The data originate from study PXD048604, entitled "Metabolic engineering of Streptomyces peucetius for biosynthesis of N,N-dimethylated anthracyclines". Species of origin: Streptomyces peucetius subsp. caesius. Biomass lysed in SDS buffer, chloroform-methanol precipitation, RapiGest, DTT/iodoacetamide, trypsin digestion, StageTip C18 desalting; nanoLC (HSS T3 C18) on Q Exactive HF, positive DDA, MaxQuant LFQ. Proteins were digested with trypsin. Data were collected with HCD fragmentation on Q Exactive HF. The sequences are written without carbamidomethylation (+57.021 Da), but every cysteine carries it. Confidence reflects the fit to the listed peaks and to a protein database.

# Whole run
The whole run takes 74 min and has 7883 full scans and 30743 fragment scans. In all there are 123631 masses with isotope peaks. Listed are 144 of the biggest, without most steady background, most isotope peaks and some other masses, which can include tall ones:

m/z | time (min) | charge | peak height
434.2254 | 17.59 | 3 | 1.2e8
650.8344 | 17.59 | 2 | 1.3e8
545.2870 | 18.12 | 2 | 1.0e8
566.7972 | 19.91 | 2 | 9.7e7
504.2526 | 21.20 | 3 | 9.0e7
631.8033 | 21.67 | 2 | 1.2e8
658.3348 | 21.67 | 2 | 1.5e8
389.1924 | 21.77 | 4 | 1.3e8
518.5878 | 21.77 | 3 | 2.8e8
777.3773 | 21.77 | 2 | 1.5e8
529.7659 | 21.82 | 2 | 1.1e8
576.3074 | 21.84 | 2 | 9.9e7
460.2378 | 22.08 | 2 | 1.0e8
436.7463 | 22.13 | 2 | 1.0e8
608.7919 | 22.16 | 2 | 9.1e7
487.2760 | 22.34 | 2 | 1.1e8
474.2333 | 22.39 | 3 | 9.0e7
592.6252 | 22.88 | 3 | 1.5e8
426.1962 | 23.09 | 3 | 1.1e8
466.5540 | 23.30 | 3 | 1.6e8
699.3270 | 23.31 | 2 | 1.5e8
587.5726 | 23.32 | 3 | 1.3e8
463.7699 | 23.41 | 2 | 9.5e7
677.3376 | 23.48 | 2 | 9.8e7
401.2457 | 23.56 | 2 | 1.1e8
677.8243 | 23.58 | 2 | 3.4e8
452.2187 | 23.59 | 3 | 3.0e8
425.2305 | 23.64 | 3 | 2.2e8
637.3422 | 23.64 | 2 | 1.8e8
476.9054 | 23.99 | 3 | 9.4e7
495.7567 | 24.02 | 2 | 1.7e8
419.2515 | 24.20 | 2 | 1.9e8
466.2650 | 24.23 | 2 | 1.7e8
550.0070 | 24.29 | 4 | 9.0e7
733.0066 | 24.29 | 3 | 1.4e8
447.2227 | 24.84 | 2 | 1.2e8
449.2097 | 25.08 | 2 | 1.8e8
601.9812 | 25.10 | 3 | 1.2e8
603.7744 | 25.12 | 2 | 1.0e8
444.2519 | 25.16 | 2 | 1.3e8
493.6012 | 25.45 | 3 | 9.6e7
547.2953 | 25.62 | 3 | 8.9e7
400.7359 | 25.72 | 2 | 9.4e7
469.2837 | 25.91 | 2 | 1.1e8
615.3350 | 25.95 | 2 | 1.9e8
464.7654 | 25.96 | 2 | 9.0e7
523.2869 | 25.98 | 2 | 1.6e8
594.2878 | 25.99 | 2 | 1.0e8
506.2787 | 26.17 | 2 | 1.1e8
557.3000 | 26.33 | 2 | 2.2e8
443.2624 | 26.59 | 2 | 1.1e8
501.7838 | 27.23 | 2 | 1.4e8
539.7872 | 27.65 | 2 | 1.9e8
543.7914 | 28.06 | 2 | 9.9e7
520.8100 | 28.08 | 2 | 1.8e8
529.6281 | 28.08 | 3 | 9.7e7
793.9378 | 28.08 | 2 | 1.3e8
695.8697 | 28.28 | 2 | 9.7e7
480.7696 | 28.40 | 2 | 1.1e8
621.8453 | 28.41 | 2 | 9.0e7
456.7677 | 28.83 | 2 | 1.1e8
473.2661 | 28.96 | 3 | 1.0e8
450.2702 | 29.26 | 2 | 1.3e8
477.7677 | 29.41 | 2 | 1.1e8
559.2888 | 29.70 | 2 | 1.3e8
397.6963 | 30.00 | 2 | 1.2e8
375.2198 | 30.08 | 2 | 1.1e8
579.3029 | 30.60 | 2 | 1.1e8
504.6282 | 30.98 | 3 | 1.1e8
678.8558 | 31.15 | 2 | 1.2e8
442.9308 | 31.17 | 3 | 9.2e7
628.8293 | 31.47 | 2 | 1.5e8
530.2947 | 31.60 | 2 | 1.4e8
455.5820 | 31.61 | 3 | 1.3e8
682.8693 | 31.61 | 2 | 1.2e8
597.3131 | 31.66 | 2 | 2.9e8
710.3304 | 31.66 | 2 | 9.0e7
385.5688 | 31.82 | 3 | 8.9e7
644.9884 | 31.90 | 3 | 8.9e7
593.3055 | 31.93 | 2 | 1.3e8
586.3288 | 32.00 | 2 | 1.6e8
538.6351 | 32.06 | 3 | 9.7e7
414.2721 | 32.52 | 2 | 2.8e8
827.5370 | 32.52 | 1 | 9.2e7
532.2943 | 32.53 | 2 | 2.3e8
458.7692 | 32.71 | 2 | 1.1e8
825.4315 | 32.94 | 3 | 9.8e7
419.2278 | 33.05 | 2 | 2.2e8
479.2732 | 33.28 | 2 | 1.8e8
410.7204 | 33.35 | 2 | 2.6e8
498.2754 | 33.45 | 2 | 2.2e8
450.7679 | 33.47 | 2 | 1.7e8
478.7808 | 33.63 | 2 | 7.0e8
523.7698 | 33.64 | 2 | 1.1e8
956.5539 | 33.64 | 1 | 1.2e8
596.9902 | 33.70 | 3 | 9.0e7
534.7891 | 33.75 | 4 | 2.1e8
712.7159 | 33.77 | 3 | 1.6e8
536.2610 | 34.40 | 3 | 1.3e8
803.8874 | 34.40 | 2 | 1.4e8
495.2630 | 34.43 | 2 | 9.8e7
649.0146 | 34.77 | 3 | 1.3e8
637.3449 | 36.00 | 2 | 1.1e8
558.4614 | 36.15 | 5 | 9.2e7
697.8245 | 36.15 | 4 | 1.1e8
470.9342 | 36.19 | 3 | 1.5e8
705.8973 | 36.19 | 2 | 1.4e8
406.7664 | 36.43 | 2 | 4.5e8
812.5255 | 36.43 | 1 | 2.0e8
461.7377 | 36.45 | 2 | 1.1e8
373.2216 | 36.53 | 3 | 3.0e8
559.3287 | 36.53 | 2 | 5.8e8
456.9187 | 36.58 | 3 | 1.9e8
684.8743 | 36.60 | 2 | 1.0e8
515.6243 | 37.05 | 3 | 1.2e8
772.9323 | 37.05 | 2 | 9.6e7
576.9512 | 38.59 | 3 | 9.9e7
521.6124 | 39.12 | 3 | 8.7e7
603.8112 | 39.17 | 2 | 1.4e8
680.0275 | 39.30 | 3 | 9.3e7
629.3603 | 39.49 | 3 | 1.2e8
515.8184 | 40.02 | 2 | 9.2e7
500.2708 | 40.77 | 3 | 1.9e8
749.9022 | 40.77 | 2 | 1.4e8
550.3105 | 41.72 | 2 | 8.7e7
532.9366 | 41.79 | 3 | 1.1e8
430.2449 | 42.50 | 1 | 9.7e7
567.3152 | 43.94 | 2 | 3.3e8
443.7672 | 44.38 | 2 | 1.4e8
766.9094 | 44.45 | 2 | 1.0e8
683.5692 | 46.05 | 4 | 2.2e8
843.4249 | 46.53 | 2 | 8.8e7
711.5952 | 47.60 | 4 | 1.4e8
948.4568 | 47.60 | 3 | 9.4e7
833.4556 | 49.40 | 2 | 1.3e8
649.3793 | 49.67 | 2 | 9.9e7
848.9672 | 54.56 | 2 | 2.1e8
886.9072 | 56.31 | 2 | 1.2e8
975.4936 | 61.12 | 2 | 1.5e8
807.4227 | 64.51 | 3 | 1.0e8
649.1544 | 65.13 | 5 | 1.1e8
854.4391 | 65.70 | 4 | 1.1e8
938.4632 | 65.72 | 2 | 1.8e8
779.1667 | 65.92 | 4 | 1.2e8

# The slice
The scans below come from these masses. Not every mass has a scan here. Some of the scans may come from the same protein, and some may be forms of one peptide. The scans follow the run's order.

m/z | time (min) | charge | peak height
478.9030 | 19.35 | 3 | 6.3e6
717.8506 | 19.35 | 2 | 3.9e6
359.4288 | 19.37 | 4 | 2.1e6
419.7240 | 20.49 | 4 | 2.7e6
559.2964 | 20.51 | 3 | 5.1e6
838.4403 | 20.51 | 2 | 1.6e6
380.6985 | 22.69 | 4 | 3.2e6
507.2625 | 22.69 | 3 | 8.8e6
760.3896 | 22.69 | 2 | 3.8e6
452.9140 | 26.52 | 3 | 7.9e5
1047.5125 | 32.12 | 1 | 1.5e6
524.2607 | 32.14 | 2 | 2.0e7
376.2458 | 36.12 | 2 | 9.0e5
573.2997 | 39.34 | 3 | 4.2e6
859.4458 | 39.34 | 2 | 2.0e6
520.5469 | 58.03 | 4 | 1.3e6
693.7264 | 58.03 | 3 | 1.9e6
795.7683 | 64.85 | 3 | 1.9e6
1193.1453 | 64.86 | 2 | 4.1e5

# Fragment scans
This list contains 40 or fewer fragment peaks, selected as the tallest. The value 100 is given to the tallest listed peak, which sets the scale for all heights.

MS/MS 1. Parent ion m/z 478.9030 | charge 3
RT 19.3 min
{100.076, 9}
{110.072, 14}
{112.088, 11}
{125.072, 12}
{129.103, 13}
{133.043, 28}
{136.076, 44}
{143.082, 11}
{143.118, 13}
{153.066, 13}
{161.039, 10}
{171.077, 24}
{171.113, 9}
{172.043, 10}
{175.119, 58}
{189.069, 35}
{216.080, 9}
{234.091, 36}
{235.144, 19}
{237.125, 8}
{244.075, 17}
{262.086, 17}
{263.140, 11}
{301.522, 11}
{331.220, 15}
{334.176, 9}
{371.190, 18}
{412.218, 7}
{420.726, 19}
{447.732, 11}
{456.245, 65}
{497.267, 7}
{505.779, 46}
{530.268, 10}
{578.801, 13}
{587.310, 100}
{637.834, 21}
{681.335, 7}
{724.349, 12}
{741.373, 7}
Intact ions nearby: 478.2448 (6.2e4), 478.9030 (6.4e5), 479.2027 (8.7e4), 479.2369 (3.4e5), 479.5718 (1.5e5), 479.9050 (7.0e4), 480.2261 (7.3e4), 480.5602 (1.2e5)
Peptide call: CTYVAVGHSERR
Assignment confidence: secure
Ions assigned: 110.072 [imm H], 112.088 [imm R-NH3], 133.043 [a1+], 136.076 [imm Y], 143.118 [int. VA-CO], 171.113 [int. VA], 175.119 [y1+], 234.091 [a2+], 235.144 [int. YV-CO], 244.075 [b2-H2O+], 262.086 [b2+], 263.140 [int. YV], 331.220 [y2+], 334.176 [int. YVA], 371.190 [y6++], 420.726 [y7++], 447.732 [y8-NH3++], 456.245 [y8++], 497.267 [y9-NH3++], 505.779 [y9++], 530.268 [y4-NH3+], 578.801 [y10-NH3++], 587.310 [y10++], 637.834 [y11++], 724.349 [y6-NH3+], 741.373 [y6+]

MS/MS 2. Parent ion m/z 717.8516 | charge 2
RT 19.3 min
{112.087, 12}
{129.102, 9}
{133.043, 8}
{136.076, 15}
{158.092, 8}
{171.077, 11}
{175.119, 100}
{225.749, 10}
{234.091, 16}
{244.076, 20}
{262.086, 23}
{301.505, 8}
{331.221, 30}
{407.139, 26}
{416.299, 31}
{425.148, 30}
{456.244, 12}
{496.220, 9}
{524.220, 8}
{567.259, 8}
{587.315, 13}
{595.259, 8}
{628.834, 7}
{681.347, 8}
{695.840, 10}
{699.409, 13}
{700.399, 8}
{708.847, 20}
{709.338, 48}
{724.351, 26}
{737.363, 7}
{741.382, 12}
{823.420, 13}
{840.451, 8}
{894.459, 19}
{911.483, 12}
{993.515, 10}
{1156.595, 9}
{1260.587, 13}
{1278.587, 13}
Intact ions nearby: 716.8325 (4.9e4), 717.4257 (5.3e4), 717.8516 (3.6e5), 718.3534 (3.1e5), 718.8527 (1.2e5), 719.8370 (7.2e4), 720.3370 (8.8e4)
Same neutral mass as scan 1, at another charge and at about the same time. Recurring here: that scan's b2+, y1+, y2+, y6+, y8++ and y10++.
Peptide call: CTYVAVGHSERR
Assignment confidence: secure
Ions assigned: 112.087 [imm R-NH3], 133.043 [a1+], 136.076 [imm Y], 158.092 [y1-NH3+], 175.119 [y1+], 234.091 [a2+], 244.076 [b2-H2O+], 262.086 [b2+], 331.221 [y2+], 407.139 [b3-H2O+], 425.148 [b3+], 456.244 [y8++], 524.220 [b4+], 567.259 [a5+], 587.315 [y10++], 595.259 [b5+], 628.834 [y11-H2O++], 708.847 [parent-H2O++], 709.338 [parent-NH3++], 724.351 [y6-NH3+], 741.382 [y6+], 823.420 [y7-NH3+], 840.451 [y7+], 894.459 [y8-NH3+], 911.483 [y8+], 993.515 [y9-NH3+], 1156.595 [y10-NH3+], 1260.587 [b11+]

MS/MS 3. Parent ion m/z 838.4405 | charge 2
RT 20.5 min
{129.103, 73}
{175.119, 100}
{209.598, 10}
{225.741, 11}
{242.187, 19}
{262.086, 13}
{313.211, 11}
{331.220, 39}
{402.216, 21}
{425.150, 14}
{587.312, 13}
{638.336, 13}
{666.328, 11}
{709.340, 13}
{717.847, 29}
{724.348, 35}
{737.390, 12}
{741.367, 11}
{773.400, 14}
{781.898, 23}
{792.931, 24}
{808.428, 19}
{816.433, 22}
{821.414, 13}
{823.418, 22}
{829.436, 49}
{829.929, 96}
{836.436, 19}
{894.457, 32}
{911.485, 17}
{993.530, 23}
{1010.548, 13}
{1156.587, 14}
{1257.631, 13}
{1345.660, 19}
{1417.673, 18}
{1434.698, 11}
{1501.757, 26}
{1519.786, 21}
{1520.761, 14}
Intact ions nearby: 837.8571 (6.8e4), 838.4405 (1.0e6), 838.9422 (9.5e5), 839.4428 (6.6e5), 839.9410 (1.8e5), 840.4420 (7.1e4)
Against scan 2, the neutral mass is about 241.18 Da heavier. Recurring here: scan 2's y1+, y2+, y6+, y8+ and y10++. Moved by the same mass: scan 2's b3+ to 666.328 (b5+ here), b5+ to 836.436 (b7+ here), b11+ to 1501.757 (b13+ here).
Peptide call: LKCTYVAVGHSERR
Assignment confidence: secure
Ions assigned: 175.119 [y1+], 242.187 [b2+], 262.086 [int. CT], 313.211 [y2-H2O+], 331.220 [y2+], 402.216 [b3+], 425.150 [int. CTY], 587.312 [y10++], 638.336 [a5+], 666.328 [b5+], 709.340 [y12-NH3++], 717.847 [y12++], 724.348 [y6-NH3+], 741.367 [y6+], 781.898 [y13++], 823.418 [y7-NH3+], 829.436 [parent-H2O++], 829.929 [parent-NH3++], 836.436 [b7+], 894.457 [y8-NH3+], 911.485 [y8+], 993.530 [y9-NH3+], 1010.548 [y9+], 1156.587 [y10-NH3+], 1257.631 [y11-NH3+], 1345.660 [b12+], 1417.673 [y12-NH3+], 1434.698 [y12+], 1501.757 [b13+]

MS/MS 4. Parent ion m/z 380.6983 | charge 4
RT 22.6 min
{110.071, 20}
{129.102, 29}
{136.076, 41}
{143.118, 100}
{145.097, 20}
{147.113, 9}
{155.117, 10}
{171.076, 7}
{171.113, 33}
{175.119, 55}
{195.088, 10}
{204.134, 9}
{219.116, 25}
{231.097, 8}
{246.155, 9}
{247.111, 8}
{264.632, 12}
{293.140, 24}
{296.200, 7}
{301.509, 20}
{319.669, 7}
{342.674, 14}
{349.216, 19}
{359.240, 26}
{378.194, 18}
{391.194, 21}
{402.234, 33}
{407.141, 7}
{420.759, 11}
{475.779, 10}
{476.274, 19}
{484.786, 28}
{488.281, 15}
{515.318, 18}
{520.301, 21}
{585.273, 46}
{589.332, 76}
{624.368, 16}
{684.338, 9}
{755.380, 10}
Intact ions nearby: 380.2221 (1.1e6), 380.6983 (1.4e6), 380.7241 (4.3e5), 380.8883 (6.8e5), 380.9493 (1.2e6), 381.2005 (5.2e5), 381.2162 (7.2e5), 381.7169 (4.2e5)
Against scan 3, the neutral mass is about 156.10 Da lighter. Shared peaks include scan 3's y1+. Moved by the same mass: scan 3's y6+ to 585.273 (y5+ here), y8+ to 755.380 (y7+ here).
Peptide call: LKCTYVAVGHSER
Assignment confidence: secure
Ions assigned: 110.071 [imm H], 136.076 [imm Y], 175.119 [y1+], 264.632 [y4++], 293.140 [y5++], 342.674 [y6++], 378.194 [y7++], 391.194 [y3+], 585.273 [y5+], 684.338 [y6+], 755.380 [y7+]

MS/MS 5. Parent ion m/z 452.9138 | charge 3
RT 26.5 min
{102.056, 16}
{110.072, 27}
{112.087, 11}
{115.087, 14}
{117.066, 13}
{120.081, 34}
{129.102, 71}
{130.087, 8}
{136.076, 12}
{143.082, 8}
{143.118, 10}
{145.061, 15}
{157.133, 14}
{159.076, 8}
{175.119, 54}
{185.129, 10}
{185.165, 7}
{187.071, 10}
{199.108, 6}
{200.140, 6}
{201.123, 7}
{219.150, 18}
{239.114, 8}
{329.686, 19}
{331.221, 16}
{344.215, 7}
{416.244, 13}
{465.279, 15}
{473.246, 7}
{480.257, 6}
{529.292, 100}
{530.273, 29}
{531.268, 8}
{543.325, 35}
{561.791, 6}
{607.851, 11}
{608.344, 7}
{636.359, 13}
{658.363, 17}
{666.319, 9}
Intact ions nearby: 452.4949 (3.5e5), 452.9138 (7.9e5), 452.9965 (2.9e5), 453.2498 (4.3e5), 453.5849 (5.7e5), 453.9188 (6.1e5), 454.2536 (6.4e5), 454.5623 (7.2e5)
Peptide call: IADPETGLTQRR
Assignment confidence: probable
Ions assigned: 102.056 [imm E], 112.087 [imm R-NH3], 157.133 [a2+], 175.119 [y1+], 185.129 [b2+], 331.221 [y2+], 416.244 [y7++], 529.292 [y9++]

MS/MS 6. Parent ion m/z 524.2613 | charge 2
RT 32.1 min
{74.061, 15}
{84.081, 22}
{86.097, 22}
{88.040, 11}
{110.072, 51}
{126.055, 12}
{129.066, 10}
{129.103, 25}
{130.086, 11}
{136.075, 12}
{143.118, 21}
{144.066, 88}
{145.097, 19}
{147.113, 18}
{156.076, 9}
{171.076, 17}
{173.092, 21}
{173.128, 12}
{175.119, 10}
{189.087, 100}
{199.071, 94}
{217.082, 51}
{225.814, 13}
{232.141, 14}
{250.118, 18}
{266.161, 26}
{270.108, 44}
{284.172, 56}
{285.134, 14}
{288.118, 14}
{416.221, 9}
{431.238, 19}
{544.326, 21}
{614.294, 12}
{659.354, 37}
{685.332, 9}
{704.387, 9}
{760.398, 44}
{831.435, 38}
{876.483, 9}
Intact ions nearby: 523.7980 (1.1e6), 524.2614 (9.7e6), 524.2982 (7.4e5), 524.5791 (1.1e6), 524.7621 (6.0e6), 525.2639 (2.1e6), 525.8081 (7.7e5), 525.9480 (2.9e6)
Peptide call: DTATDLFHK
Assignment confidence: secure
Ions assigned: 74.061 [imm T], 84.081 [imm K-NH3], 86.097 [imm L/I], 88.040 [a1+], 110.072 [imm H], 129.103 [y1-H2O+], 130.086 [y1-NH3+], 145.097 [int. TA-CO], 147.113 [y1+], 173.092 [int. TA], 189.087 [a2+], 199.071 [b2-H2O+], 217.082 [b2+], 266.161 [y2-H2O+], 270.108 [b3-H2O+], 284.172 [y2+], 285.134 [int. FH], 288.118 [b3+], 416.221 [y7++], 431.238 [y3+], 544.326 [y4+], 659.354 [y5+], 760.398 [y6+], 831.435 [y7+]

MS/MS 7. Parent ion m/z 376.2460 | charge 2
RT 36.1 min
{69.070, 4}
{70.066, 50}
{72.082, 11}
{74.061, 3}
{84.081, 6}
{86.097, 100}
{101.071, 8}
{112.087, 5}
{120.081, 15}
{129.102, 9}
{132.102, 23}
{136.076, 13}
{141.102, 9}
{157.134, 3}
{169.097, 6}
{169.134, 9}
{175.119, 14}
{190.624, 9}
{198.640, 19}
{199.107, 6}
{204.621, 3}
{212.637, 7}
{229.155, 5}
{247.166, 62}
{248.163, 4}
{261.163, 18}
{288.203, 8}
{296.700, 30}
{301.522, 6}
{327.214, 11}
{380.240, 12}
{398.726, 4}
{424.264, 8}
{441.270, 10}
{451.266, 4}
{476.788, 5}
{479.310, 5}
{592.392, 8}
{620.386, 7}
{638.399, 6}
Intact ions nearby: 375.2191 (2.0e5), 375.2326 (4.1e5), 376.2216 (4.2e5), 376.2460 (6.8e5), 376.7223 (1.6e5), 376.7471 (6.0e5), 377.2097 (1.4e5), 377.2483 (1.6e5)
Peptide call: LGRPPVI
Assignment confidence: uncertain
Ions assigned: 70.066 [imm P], 72.082 [imm V], 86.097 [imm L/I], 112.087 [imm R-NH3], 132.102 [y1+], 212.637 [b4++], 261.163 [b5++], 327.214 [b3+], 424.264 [b4+], 592.392 [a6+], 620.386 [b6+], 638.399 [y6+]

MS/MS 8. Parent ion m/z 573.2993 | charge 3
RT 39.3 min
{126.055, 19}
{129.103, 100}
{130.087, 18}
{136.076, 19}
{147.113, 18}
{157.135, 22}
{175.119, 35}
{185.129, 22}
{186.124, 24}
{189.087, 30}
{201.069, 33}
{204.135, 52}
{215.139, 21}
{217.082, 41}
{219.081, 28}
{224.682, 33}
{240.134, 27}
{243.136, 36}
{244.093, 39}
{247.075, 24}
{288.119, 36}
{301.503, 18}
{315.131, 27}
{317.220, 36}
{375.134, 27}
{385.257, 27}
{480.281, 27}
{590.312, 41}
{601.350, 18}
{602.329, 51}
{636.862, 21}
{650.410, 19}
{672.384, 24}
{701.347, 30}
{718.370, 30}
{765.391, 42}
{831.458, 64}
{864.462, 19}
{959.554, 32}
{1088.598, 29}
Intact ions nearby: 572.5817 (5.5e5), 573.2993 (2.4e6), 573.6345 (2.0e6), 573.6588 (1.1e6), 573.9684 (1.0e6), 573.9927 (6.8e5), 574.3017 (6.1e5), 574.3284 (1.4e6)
Peptide call: MDQAALEKLQSGELGK
Assignment confidence: secure
Ions assigned: 129.103 [y1-H2O+], 130.087 [y1-NH3+], 147.113 [y1+], 157.135 [int. AL-CO], 185.129 [int. AL], 186.124 [y2-H2O+], 204.135 [y2+], 215.139 [int. LE-CO], 219.081 [a2+], 243.136 [int. LE], 244.093 [int. DQ], 247.075 [b2+], 315.131 [int. DQA], 317.220 [y3+], 375.134 [b3+], 480.281 [y9++], 590.312 [y6+], 601.350 [y11++], 636.862 [y12++], 672.384 [y13++], 701.347 [b13++], 718.370 [y7+], 831.458 [y8+], 959.554 [y9+], 1088.598 [y10+]

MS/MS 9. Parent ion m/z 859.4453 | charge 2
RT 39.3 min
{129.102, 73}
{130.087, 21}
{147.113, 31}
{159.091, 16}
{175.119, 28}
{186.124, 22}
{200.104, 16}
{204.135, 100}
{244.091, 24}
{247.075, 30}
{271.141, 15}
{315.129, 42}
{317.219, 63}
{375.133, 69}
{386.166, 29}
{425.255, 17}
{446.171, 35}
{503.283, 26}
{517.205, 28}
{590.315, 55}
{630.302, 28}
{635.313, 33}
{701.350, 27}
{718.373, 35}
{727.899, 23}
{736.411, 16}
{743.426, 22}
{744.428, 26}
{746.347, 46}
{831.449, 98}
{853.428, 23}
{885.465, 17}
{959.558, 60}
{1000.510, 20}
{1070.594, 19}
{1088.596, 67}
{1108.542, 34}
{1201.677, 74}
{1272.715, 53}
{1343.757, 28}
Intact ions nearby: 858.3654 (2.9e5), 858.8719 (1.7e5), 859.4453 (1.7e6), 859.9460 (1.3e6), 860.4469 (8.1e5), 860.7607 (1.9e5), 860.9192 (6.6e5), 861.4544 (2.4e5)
The same neutral mass as scan 8, in a different charge state and at about the same time. Recurring here: scan 8's b3+, y1+, y2+, y3+, y6+, y7+, y9+ and y10+.
Peptide call: MDQAALEKLQSGELGK
Assignment confidence: secure
Ions assigned: 129.102 [y1-H2O+], 130.087 [y1-NH3+], 147.113 [y1+], 186.124 [y2-H2O+], 200.104 [int. QA], 204.135 [y2+], 244.091 [int. DQ], 247.075 [b2+], 271.141 [int. QAA], 315.129 [int. DQA], 317.219 [y3+], 375.133 [b3+], 386.166 [int. DQAA], 446.171 [b4+], 503.283 [y5+], 517.205 [b5+], 590.315 [y6+], 718.373 [y7+], 727.899 [y14-NH3++], 736.411 [y14++], 959.558 [y9+], 1000.510 [b9+], 1070.594 [y10-H2O+], 1088.596 [y10+], 1201.677 [y11+], 1272.715 [y12+], 1343.757 [y13+]

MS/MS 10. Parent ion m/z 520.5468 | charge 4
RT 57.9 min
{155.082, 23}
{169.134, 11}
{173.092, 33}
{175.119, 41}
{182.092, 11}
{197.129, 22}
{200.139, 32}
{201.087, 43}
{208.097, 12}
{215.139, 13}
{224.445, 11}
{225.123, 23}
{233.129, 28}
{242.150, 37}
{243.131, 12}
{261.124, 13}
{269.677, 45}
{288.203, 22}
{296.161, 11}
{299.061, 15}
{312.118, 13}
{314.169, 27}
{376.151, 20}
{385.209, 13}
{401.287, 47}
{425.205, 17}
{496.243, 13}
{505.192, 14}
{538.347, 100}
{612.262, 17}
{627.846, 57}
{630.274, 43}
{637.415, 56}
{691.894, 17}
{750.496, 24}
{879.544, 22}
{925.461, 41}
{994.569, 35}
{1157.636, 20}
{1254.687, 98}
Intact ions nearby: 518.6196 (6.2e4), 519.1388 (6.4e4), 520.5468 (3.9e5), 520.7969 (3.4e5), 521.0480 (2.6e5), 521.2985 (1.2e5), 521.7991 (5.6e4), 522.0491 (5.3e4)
Peptide call: IQAELAAKPYDELVHLVR(me)
Assignment confidence: uncertain
Ions assigned: 173.092 [int. AE-CO], 200.139 [int. AK], 201.087 [int. AE], 225.123 [b2-NH3+], 233.129 [int. PY-CO], 242.150 [b2+], 261.124 [int. PY], 269.677 [y4++], 288.203 [y2+], 296.161 [b3-NH3+], 314.169 [int. AEL], 376.151 [int. PYD], 385.209 [int. AELA], 401.287 [y3+], 425.205 [b4-NH3+], 505.192 [int. PYDE], 538.347 [y4+], 627.846 [y10++], 637.415 [y5+], 691.894 [y11++], 750.496 [y6+], 879.544 [y7+], 994.569 [y8+], 1157.636 [y9+], 1254.687 [y10+]

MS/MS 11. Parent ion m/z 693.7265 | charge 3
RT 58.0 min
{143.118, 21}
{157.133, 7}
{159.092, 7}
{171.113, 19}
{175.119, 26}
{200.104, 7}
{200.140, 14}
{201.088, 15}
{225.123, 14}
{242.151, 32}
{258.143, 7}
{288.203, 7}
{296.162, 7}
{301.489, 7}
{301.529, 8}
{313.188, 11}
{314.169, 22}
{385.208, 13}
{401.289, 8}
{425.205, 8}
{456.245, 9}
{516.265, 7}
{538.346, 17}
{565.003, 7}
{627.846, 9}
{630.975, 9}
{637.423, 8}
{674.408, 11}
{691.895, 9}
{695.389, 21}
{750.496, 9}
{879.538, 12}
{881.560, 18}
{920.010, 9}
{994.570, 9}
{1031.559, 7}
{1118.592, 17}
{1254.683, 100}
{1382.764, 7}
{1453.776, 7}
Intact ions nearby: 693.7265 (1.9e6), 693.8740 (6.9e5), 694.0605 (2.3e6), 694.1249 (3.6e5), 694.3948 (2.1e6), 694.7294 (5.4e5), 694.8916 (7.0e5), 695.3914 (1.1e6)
Peptide call: IQAELAAKPYDELVHLVR(me)
Assignment confidence: uncertain
Ions assigned: 200.104 [int. QA], 200.140 [int. AK], 201.088 [int. AE], 225.123 [b2-NH3+], 242.151 [b2+], 288.203 [y2+], 296.162 [b3-NH3+], 313.188 [b3+], 314.169 [int. AEL], 385.208 [int. AELA], 401.289 [y3+], 425.205 [b4-NH3+], 538.346 [y4+], 627.846 [y10++], 637.423 [y5+], 691.895 [y11++], 750.496 [y6+], 879.538 [y7+], 994.570 [y8+], 1254.683 [y10+], 1382.764 [y11+]

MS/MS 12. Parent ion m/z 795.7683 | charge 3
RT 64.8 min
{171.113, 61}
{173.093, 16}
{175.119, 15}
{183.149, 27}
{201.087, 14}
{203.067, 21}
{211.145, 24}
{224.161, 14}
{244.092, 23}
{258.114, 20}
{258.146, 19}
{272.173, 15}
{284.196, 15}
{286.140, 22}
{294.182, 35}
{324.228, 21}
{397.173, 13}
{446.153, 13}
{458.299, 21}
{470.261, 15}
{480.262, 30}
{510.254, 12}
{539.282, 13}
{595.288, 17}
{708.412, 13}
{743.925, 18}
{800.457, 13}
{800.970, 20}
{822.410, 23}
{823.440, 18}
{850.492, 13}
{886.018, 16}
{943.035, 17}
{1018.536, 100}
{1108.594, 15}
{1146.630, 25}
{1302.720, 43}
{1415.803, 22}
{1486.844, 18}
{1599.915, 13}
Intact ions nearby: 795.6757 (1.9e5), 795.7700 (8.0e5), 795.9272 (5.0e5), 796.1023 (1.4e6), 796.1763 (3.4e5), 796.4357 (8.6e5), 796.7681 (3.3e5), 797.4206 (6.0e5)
Peptide call: GLSDQDAVLALGVKPVGAVDWFK
Assignment confidence: secure
Ions assigned: 171.113 [b2+], 203.067 [int. SD], 244.092 [int. DQ], 258.146 [b3+], 284.196 [int. AVL], 286.140 [int. DAV], 294.182 [y2+], 446.153 [int. SDQD], 480.262 [y3+], 539.282 [int. PVGAVD], 595.288 [y4+], 708.412 [y13++], 743.925 [y14++], 822.410 [y7+], 943.035 [y18++], 1018.536 [y9+], 1146.630 [y10+], 1302.720 [y12+], 1415.803 [y13+], 1486.844 [y14+], 1599.915 [y15+]

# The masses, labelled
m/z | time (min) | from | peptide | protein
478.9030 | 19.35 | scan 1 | CTYVAVGHSERR | tpiA
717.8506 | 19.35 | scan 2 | CTYVAVGHSERR | tpiA
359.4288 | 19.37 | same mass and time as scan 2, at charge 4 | CTYVAVGHSERR | tpiA
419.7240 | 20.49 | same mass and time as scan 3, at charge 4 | LKCTYVAVGHSERR | tpiA
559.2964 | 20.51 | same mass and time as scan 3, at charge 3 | LKCTYVAVGHSERR | tpiA
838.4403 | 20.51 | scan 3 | LKCTYVAVGHSERR | tpiA
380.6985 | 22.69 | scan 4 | LKCTYVAVGHSER | tpiA
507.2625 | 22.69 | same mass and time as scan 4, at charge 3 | LKCTYVAVGHSER | tpiA
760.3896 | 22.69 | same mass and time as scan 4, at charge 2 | LKCTYVAVGHSER | tpiA
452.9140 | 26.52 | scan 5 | IADPETGLTQRR | Glycosyltransferase (A0ABY6IFG9)
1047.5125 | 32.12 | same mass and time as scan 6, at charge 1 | DTATDLFHK | -
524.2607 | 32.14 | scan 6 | DTATDLFHK | -
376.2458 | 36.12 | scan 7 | LGRPPVI (uncertain) | Glycosyltransferase (A0ABY6IFG9), if the peptide is right
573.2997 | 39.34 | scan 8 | MDQAALEKLQSGELGK | -
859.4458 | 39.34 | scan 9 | MDQAALEKLQSGELGK | -
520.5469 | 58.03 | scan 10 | IQAELAAKPYDELVHLVR(me) (uncertain) | -
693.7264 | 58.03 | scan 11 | IQAELAAKPYDELVHLVR(me) (only a guess) | -
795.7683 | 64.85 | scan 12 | GLSDQDAVLALGVKPVGAVDWFK | -
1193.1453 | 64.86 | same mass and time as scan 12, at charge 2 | GLSDQDAVLALGVKPVGAVDWFK | -

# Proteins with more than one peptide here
- Scans 1, 2, 3 and 4: 3 peptides of Triosephosphate isomerase (tpiA, A0ABY6I3E8). These scans cover residues 92-105 of its 258 residues.